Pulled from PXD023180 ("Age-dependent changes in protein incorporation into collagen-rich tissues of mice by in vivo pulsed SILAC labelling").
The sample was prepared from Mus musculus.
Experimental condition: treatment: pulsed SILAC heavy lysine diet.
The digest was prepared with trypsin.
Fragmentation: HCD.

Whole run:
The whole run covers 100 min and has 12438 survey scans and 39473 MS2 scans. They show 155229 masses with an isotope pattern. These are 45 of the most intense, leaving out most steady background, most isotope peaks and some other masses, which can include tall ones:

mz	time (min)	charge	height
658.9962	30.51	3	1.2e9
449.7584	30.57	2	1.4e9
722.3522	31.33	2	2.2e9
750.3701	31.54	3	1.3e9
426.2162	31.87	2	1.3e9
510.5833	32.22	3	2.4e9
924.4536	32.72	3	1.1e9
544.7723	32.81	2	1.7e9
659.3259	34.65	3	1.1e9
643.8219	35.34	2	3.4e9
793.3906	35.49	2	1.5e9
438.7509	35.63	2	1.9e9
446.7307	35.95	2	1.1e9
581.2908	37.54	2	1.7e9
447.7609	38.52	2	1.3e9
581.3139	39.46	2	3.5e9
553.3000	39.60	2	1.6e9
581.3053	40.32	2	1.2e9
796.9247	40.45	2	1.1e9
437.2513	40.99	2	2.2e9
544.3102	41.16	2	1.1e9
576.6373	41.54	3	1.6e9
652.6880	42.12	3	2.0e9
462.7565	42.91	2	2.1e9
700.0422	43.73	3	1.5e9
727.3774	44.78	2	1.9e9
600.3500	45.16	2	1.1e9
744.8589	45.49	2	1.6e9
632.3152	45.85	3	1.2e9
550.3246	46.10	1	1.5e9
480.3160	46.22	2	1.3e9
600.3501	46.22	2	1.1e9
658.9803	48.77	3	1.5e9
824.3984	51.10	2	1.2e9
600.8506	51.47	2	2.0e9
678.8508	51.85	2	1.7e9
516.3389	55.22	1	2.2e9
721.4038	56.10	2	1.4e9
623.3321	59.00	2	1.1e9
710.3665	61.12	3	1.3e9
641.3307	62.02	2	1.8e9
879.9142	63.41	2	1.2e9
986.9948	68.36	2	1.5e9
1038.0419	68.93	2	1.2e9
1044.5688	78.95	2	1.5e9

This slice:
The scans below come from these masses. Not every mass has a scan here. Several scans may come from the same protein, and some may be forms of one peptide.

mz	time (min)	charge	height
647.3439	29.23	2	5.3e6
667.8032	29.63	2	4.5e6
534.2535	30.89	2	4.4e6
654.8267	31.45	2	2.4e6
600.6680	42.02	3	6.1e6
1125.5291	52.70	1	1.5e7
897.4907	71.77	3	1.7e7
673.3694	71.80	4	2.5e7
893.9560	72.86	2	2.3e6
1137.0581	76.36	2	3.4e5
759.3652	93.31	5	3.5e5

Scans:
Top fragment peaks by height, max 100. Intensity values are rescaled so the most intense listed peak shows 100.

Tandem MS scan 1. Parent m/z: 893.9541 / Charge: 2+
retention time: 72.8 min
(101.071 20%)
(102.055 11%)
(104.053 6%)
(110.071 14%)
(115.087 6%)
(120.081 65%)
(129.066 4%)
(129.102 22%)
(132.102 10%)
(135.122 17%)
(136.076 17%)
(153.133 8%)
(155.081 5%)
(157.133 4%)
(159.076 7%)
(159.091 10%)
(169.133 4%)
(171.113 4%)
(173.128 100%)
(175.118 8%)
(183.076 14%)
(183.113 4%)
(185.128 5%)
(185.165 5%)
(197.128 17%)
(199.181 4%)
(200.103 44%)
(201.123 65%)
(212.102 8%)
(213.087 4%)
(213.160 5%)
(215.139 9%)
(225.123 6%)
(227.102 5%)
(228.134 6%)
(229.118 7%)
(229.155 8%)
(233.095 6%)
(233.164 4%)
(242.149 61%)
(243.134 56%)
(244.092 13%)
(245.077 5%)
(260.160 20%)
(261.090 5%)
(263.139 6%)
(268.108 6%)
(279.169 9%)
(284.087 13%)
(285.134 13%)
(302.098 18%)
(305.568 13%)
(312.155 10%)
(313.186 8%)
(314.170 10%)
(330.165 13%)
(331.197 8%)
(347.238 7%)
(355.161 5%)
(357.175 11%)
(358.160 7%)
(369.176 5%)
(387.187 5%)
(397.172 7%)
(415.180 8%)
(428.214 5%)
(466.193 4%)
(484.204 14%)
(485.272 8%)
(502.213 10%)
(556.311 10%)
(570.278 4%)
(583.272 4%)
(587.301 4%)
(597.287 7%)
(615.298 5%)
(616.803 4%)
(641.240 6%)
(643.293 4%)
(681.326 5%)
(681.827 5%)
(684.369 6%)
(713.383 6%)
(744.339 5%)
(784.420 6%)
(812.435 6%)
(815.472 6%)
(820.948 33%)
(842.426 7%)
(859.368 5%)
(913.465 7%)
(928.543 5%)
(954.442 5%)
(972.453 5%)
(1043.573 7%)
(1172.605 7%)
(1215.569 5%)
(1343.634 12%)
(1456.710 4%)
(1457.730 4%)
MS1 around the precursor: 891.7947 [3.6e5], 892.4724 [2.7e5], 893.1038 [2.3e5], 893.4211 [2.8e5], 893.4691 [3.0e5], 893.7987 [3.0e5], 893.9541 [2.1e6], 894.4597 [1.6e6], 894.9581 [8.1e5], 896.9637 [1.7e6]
Peptide call: SLEGDLEDLKDQIAQL (firm, 99%)
Annotated peaks: a2 at 173.128 | b2 at 201.123 | y2-H2O at 242.149 | y2-NH3 at 243.134 | Q immonium at 101.071 | y2 at 260.160 | int EGD at 302.098 | b5-H2O at 484.204 | int EGD-H2O at 284.087 | b3 at 330.165 | b12 at 1343.634 | E immonium at 102.055 | int DQI at 357.175 | b5 at 502.213 | y3-NH3 at 314.170 | y1 at 132.102 | b3-H2O at 312.155 | y3 at 331.197 | int LKDQ at 485.272 | int LEGD at 415.180 | y3-H2O at 313.186 | int DLE at 358.160 | y9 at 1043.573 | y10 at 1172.605 | b6-H2O at 597.287 | b8 at 859.368 | y8 at 928.543 | b4 at 387.187 | b6 at 615.298 | b7 at 744.339 | b4-H2O at 369.176 | b11 at 1215.569 | int DQIA at 428.214 | b9-H2O at 954.442 | b9 at 972.453 | a6 at 587.301 | b13 at 1456.710 | b2-H2O at 183.113

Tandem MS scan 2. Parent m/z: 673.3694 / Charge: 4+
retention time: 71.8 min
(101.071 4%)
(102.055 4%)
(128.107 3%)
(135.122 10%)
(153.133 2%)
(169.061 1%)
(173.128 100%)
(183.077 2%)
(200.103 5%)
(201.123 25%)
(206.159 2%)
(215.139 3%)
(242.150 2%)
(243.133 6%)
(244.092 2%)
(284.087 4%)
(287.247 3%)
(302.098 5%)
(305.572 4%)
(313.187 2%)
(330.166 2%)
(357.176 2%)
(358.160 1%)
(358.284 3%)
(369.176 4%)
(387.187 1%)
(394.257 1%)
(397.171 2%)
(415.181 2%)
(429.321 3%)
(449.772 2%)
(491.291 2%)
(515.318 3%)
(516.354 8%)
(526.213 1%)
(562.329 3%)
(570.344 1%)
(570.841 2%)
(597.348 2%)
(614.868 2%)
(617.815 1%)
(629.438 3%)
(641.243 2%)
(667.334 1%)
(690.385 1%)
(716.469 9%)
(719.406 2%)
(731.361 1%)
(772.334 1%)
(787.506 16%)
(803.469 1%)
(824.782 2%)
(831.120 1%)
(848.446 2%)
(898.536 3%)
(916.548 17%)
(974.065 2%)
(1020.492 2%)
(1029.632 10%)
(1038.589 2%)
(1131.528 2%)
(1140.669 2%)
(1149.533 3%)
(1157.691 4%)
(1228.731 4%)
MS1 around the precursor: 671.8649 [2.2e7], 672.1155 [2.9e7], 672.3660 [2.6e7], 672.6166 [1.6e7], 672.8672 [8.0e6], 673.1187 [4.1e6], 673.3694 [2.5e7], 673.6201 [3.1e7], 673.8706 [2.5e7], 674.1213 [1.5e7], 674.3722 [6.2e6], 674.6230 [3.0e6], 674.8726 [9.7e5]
Relative to scan 1, the neutral mass is about 903.55 Da heavier. Shared peaks include that scan's b2, b3 and b4.
Peptide call: SLEGDLEDLK[Label:13C(6)]DQIAQLEASLSAAK[Label:13C(6)]K[Label:13C(6)] (firm, 99%)
Annotated peaks: a2 at 173.128 | b2 at 201.123 | y9 at 916.548 | y8 at 787.506 | y1-H2O at 135.122 | y10 at 1029.632 | y7 at 716.469 | y5 at 516.354 | int LE at 243.133 | int EGD at 302.098 | int AQ at 200.103 | b4-H2O at 369.176 | Q immonium at 101.071 | E immonium at 102.055 | y11 at 1157.691 | int EGD-H2O at 284.087 | y12 at 1228.731 | y6 at 629.438 | int LE-CO at 215.139 | y4 at 429.321 | y10++ at 515.318 | y2 at 287.247 | y3 at 358.284 | y9-H2O at 898.536 | y1 at 153.133 | int DQ at 244.092 | y11-NH3++ at 570.841 | int AK[Label:13C(6)] at 206.159 | int LK[Label:13C(6)]DQ at 491.291 | y11-NH3 at 1140.669 | int QI at 242.150 | y18++ at 974.065 | y9-H2O++ at 449.772 | int QIA at 313.187 | b3 at 330.166 | int LEGD at 415.181 | int DQI at 357.176 | y19++ at 1038.589 | y12++ at 614.868 | y11-H2O++ at 570.344 | int DLE at 358.160 | y8++ at 394.257 | b4 at 387.187

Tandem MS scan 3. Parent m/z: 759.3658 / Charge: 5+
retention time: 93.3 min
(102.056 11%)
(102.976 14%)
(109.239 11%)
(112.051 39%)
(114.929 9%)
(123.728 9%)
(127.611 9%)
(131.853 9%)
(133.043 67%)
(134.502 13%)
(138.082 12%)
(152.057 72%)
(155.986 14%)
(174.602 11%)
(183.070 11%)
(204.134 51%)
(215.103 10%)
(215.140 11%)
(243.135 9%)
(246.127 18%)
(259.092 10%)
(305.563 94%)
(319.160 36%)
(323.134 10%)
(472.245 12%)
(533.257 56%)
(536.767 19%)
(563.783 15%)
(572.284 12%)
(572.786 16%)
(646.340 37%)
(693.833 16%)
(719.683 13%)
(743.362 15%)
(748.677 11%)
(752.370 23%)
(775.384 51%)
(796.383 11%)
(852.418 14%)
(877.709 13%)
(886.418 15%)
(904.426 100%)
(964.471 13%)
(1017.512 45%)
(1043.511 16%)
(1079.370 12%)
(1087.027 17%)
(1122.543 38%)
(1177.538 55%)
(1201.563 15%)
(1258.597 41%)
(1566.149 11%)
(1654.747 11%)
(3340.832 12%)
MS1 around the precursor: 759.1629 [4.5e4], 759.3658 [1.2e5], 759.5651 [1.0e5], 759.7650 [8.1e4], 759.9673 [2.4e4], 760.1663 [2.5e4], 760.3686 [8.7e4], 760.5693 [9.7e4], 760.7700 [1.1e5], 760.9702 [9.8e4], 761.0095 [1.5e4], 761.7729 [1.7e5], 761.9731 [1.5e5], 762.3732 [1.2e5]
Peptide call: KRVDVEESEASSSVSISHSASATGNVC[Carbamidomethyl]IEEIDVDGK isolated at M+1 (firm, 99%)
Annotated peaks: y8 at 904.426 | C(cam) immonium at 133.043 | y5 at 533.257 | y10 at 1177.538 | y2 at 204.134 | y7 at 775.384 | y9 at 1017.512 | b25++ at 1258.597 | b22++ at 1122.543 | y6 at 646.340 | y3 at 319.160 | b14++ at 752.370 | b9++ at 536.767 | b21++ at 1087.027 | b20++ at 1043.511 | b13-H2O++ at 693.833 | b10++ M+1 at 572.786 | y8-H2O at 886.418 | b14-H2O++ at 743.362 | b24++ at 1201.563 | b16++ at 852.418 | b18++ at 964.471 | b8++ at 472.245 | b10++ at 572.284 | E immonium at 102.056 | int IE-CO at 215.140 | int EE at 259.092 | int VD at 215.103 | int IE at 243.135

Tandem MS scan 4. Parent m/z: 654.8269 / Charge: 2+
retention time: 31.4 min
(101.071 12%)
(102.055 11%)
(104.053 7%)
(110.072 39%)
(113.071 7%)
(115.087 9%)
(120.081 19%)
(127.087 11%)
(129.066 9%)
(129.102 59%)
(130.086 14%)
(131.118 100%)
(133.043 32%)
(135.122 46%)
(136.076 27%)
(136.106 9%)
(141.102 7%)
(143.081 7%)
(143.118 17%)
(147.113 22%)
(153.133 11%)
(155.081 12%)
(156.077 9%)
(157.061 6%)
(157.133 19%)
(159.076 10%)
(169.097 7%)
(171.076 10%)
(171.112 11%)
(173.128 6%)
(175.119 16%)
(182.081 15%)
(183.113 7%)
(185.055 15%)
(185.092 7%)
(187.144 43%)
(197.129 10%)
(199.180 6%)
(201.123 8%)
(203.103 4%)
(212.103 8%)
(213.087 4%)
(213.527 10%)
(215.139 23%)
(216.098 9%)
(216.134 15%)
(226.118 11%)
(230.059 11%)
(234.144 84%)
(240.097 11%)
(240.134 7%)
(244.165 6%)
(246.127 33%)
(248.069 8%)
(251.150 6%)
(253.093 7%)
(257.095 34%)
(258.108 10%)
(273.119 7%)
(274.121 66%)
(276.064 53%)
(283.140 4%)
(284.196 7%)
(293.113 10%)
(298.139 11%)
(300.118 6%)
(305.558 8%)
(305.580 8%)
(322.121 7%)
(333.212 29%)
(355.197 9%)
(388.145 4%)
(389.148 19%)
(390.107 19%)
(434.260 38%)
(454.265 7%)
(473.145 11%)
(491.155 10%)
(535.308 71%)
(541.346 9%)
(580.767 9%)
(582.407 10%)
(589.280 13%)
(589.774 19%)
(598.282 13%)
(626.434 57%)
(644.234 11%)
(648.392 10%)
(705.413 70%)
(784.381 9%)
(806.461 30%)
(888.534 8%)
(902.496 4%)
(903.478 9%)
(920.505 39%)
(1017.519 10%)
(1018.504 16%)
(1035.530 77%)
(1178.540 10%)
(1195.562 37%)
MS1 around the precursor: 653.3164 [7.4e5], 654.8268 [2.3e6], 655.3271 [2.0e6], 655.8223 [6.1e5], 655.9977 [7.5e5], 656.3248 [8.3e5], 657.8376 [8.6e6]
Peptide call: IC[Carbamidomethyl]DNTGITTVSK (firm, 99%)
Annotated peaks: y2 at 234.144 | y10 at 1035.530 | y5 at 535.308 | y7 at 705.413 | b2 at 274.121 | y1-H2O at 129.102 | int C[Carbamidomethyl]D at 276.064 | int IT-CO at 187.144 | y9 at 920.505 | y4 at 434.260 | y11 at 1195.562 | a2 at 246.127 | C(cam) immonium at 133.043 | y8 at 806.461 | y3 at 333.212 | int IT at 215.139 | y1 at 147.113 | int C[Carbamidomethyl]DN at 390.107 | y11-NH3++ at 589.774 | b3 at 389.148 | int GI-CO at 143.118 | y10-NH3 at 1018.504 | y2-H2O at 216.134 | y1-NH3 at 130.086 | y11++ at 598.282 | y11-H2O++ at 589.280 | int GI at 171.112 | b6-NH3 at 644.234 | y10-H2O at 1017.519 | y6 at 648.392 | int IT-H2O at 197.129 | int TG at 159.076 | int C[Carbamidomethyl]DNT at 491.155 | y11-NH3 at 1178.540 | int NT at 216.098 | y9-NH3 at 903.478 | int C[Carbamidomethyl]D-CO at 248.069 | int TV at 201.123 | int TT-H2O at 185.092 | int NTG at 273.119 | int TV-H2O at 183.113 | int TV-CO at 173.128 | int DNTG at 388.145 | int TT at 203.103 | y9-H2O at 902.496

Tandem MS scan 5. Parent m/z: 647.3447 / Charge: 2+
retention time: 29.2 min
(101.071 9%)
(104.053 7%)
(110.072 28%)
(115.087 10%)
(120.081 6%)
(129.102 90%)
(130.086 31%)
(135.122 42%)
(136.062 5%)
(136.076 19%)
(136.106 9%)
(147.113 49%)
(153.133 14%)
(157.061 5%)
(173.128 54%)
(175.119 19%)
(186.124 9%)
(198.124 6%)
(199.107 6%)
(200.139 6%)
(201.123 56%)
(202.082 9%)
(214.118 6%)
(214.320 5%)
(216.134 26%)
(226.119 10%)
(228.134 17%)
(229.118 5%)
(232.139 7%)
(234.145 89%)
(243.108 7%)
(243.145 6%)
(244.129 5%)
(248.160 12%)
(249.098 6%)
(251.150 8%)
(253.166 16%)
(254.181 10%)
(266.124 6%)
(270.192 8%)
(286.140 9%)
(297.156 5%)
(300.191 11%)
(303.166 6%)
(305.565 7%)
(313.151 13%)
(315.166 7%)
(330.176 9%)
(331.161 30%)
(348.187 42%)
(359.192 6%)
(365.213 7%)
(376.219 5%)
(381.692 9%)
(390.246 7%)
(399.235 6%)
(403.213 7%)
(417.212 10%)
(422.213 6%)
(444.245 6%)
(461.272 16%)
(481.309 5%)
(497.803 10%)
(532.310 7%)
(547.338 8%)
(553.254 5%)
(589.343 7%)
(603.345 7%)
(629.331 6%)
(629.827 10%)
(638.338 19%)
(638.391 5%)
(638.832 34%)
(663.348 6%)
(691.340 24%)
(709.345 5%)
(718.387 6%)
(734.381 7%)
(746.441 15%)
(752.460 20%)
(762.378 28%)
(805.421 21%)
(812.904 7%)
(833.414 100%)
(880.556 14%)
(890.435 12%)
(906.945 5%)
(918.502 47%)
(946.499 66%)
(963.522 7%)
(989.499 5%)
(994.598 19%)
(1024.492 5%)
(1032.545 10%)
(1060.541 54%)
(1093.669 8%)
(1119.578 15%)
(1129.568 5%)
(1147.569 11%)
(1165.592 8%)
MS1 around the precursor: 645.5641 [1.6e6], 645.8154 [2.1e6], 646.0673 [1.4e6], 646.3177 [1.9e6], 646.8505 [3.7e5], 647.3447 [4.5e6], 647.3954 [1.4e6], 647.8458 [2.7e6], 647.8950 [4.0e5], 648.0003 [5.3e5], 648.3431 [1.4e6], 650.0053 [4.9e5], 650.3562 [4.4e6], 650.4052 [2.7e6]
Peptide call: LREYEAALNSK (firm, 99%)
Annotated peaks: b7 at 833.414 | y1-H2O at 129.102 | y2 at 234.145 | b8 at 946.499 | b9 at 1060.541 | y1 at 147.113 | a8 at 918.502 | y3 at 348.187 | precursor-NH3++ at 638.832 | y1-NH3 at 130.086 | y3-NH3 at 331.161 | b6 at 762.378 | y2-H2O at 216.134 | b5 at 691.340 | a7 at 805.421 | precursor-H2O++ at 638.338 | Y immonium at 136.076 | int LN at 228.134 | b2-NH3 at 253.166 | y4 at 461.272 | a10 at 1119.578 | b10 at 1147.569 | a9 at 1032.545 | b7++ at 417.212 | int NS at 202.082 | b6++ at 381.692 | y3-H2O at 330.176 | b2 at 270.192 | int LNS at 315.166 | y6 at 603.345 | a6 at 734.381 | y5 at 532.310 | int LN-CO at 200.139 | a5 at 663.348 | b3 at 399.235 | y4-NH3 at 444.245 | int LNS-H2O at 297.156 | b10-H2O at 1129.568 | y9 at 1024.492

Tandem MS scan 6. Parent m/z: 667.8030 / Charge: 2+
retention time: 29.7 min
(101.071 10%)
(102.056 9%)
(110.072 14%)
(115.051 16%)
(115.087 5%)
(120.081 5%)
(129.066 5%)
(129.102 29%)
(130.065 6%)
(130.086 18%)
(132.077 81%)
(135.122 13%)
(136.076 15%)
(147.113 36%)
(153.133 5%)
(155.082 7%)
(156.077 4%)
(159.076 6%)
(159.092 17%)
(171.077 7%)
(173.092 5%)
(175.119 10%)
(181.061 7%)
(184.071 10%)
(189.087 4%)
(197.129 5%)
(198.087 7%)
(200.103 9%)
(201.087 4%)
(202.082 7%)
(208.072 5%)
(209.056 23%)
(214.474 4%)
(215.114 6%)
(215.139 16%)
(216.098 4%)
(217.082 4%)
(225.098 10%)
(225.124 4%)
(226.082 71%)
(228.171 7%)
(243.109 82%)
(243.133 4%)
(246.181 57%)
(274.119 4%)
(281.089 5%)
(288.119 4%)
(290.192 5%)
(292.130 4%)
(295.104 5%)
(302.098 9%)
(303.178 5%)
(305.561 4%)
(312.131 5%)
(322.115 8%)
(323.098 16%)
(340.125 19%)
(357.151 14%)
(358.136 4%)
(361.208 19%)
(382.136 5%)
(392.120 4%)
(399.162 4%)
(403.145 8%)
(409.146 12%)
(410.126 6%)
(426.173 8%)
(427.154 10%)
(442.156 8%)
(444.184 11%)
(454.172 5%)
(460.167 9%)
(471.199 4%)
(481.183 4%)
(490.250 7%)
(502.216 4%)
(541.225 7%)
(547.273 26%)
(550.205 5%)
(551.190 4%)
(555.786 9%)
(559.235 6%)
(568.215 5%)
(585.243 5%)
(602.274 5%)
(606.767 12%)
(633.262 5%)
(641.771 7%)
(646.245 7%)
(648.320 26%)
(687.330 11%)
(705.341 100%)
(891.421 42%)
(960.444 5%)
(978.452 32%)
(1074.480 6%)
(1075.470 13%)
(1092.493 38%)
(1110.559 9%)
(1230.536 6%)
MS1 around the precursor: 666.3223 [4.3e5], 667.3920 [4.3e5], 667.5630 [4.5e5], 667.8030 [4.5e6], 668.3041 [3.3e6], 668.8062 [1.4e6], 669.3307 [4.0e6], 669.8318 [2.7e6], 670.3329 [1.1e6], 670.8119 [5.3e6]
Peptide call: NQNSWGTGEDVK (firm, 99%)
Annotated peaks: y7 at 705.341 | b2 at 243.109 | b2-NH3 at 226.082 | y2 at 246.181 | y8 at 891.421 | y10 at 1092.493 | y1 at 147.113 | y9 at 978.452 | y1-H2O at 129.102 | y5 at 547.273 | y6 at 648.320 | y3 at 361.208 | b3-NH3 at 340.125 | y1-NH3 at 130.086 | W immonium at 159.092 | b3 at 357.151 | y10-NH3 at 1075.470 | y7-H2O at 687.330 | b4 at 444.184 | Q immonium at 101.071 | b2-H2O at 225.098 | int NS-H2O at 184.071 | b4-NH3 at 427.154 | int GED at 302.098 | E immonium at 102.056 | b4-H2O at 426.173 | int TGED at 403.145 | int NS at 202.082 | y4 at 490.250 | y2-H2O at 228.171 | int GTG-H2O at 198.087 | a2 at 215.114 | int GT at 159.076 | y10-H2O at 1074.480 | y9-H2O at 960.444 | int GTG at 216.098 | int TGE at 288.119 | int SW at 274.119

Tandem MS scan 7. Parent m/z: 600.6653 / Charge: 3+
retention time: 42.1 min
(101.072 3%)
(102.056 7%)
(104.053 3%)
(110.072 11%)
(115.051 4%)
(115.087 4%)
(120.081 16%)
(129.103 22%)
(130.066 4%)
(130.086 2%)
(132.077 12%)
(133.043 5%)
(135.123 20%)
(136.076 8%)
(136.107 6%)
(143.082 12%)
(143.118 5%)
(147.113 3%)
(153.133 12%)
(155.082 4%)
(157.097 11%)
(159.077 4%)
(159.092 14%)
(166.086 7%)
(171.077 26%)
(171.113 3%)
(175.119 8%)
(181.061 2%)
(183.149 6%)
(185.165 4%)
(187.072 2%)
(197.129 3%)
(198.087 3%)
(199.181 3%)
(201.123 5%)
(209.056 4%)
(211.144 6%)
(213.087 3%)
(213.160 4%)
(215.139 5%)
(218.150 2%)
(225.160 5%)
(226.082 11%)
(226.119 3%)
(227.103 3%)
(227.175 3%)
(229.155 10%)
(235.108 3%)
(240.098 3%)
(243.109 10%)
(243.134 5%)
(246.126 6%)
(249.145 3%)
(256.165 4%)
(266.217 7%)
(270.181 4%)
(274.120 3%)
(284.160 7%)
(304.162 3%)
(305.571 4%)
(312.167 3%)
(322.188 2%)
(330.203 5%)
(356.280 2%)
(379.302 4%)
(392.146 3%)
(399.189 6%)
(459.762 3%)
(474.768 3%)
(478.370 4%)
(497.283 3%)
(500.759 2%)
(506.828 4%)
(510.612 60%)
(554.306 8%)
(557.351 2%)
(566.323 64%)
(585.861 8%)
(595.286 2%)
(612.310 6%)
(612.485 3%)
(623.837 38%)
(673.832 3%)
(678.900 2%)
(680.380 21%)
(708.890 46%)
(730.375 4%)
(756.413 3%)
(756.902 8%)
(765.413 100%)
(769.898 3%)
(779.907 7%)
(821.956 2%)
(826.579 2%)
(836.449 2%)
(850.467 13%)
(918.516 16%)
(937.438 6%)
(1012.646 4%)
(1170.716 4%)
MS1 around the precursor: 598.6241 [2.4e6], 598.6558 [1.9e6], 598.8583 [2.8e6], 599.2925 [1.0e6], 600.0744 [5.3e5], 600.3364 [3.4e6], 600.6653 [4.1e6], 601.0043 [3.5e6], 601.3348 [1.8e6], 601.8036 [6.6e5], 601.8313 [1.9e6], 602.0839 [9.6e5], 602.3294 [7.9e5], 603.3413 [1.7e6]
Compared with scan 6, the neutral mass is about 465.38 Da heavier. The peaks in common include that scan's b2. Moved by the same mass: that scan's y1 to 612.485 (y5 here), y3 to 826.579 (y7 here), y5 to 1012.646 (y9 here), y7 to 1170.716 (y11 here).
Peptide call: NQNSWGTGEDVK[Label:13C(6)]VILK[Label:13C(6)] (good, 90%)
Annotated peaks: y1-H2O at 135.123 | W immonium at 159.092 | y1 at 153.133 | b2-NH3 at 226.082 | b2 at 243.109 | y11++ at 585.861 | E immonium at 102.056 | y2 at 266.217 | y1-NH3 at 136.107 | y4 at 478.370 | y11 at 1170.716 | y9 at 1012.646 | y3 at 379.302 | y9++ at 506.828 | Q immonium at 101.072 | y5 at 612.485 | y6++ at 356.280 | y10++ at 557.351 | y7 at 826.579 | y12++ at 678.900

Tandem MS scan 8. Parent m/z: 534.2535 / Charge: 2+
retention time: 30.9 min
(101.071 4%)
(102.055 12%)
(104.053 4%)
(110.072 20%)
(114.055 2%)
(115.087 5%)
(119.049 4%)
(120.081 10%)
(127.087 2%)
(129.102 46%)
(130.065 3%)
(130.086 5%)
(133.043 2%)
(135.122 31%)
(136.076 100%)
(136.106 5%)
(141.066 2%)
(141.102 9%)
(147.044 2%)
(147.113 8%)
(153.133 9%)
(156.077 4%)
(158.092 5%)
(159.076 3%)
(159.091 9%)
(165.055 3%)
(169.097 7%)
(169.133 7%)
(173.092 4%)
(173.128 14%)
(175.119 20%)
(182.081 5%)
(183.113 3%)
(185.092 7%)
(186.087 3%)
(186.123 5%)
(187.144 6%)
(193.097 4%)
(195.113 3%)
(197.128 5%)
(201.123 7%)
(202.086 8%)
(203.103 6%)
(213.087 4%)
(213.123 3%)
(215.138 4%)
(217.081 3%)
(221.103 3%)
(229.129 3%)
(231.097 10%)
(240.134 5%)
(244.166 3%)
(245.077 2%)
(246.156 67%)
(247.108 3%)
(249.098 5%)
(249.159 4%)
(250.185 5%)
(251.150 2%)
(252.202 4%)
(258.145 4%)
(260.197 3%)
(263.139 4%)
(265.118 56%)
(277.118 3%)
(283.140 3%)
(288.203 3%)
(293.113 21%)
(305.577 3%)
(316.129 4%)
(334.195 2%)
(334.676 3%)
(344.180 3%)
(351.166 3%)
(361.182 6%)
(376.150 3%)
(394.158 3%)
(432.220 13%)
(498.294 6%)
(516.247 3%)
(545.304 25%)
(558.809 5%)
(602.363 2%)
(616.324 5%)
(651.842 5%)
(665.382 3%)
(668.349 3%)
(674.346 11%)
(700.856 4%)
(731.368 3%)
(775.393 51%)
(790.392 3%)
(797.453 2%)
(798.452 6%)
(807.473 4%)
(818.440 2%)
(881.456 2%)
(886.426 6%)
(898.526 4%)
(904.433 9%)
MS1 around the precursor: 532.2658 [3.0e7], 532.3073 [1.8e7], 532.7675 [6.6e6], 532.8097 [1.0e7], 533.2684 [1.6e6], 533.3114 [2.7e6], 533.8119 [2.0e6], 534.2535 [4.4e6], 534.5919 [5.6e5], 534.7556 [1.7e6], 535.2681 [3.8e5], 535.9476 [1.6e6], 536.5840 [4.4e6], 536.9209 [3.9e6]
Peptide call: YETELADAR (firm, 99%)
Annotated peaks: Y immonium at 136.076 | y2 at 246.156 | a2 at 265.118 | y7 at 775.393 | y5 at 545.304 | b2 at 293.113 | y1 at 175.119 | y4 at 432.220 | E immonium at 102.055 | y6 at 674.346 | int ET at 231.097 | y8 at 904.433 | y8-H2O at 886.426 | y3 at 361.182 | int ET-CO at 203.103 | y1-NH3 at 158.092 | int ET-H2O at 213.087 | b3 at 394.158 | int TEL at 344.180 | b3-H2O at 376.150 | y2-NH3 at 229.129

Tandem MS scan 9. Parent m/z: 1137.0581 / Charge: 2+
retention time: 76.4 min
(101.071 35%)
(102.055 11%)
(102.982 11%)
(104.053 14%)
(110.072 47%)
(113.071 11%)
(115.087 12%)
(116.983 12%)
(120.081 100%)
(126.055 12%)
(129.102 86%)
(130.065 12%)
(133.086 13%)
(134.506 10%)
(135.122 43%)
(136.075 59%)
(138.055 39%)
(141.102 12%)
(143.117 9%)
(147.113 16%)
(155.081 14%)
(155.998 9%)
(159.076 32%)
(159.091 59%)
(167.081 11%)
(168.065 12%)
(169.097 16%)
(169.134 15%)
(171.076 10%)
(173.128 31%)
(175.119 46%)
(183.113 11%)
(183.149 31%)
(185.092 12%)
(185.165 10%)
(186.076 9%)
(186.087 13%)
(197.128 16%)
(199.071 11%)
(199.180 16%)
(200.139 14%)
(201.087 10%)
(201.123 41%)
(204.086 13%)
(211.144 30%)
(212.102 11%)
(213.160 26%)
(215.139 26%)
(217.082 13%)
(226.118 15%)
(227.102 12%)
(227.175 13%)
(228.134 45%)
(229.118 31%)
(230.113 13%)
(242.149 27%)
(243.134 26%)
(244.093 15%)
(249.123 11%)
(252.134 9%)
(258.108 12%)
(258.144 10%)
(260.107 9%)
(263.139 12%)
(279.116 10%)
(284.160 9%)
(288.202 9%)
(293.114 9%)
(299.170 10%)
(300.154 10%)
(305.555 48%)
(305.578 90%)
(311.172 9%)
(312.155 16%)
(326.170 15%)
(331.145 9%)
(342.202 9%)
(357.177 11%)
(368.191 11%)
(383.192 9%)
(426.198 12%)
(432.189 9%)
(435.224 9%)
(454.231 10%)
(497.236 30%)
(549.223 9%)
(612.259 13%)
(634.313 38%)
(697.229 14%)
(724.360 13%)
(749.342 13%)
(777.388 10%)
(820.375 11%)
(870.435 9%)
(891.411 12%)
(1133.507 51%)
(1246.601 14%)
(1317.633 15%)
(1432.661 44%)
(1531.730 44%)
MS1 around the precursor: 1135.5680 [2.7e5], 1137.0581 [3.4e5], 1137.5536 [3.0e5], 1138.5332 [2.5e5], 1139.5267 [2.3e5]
Peptide call: ESLNANIVDAINQAADCWGIR (firm, 99%)
Annotated peaks: W immonium at 159.091 | y10 at 1133.507 | y1 at 175.119 | y13 at 1432.661 | y14 at 1531.730 | y5 at 634.313 | Q immonium at 101.071 | b5-H2O at 497.236 | b3-H2O at 312.155 | y12 at 1317.633 | y11 at 1246.601 | b6-NH3 at 612.259 | b7-H2O at 724.360 | y6 at 749.342 | b2 at 217.082 | b4-H2O at 426.198 | int AAD at 258.108 | y8 at 891.411 | a1 at 102.055 | b2-H2O at 199.071 | y7 at 820.375 | int DAI at 300.154 | int LNA at 299.170 | y2 at 288.202

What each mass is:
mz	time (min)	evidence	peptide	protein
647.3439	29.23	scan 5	LREYEAALNSK	Lmnb1
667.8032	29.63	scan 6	NQNSWGTGEDVK	Lmnb1
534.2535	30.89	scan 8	YETELADAR	Lmnb1
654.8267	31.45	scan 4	IC[Carbamidomethyl]DNTGITTVSK	Mpo
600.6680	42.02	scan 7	NQNSWGTGEDVK[Label:13C(6)]VILK[Label:13C(6)]	Lmnb1
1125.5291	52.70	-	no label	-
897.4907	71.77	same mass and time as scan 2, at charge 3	SLEGDLEDLK[Label:13C(6)]DQIAQLEASLSAAK[Label:13C(6)]K[Label:13C(6)]	Lmnb1
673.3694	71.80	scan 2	SLEGDLEDLK[Label:13C(6)]DQIAQLEASLSAAK[Label:13C(6)]K[Label:13C(6)]	Lmnb1
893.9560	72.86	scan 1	SLEGDLEDLKDQIAQL	Lmnb1
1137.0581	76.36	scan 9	ESLNANIVDAINQAADCWGIR	Stoml2
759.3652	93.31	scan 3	KRVDVEESEASSSVSISHSASATGNVC[Carbamidomethyl]IEEIDVDGK isolated at M+1	Lmnb1

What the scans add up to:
- Scans 1, 2, 3, 5, 6, 7 and 8: 7 peptides of Lamin-B1 (Lmnb1, P14733). These scans cover residues 83-91, 136-146, 159-183, 418-453 and 518-533 of its 588 residues.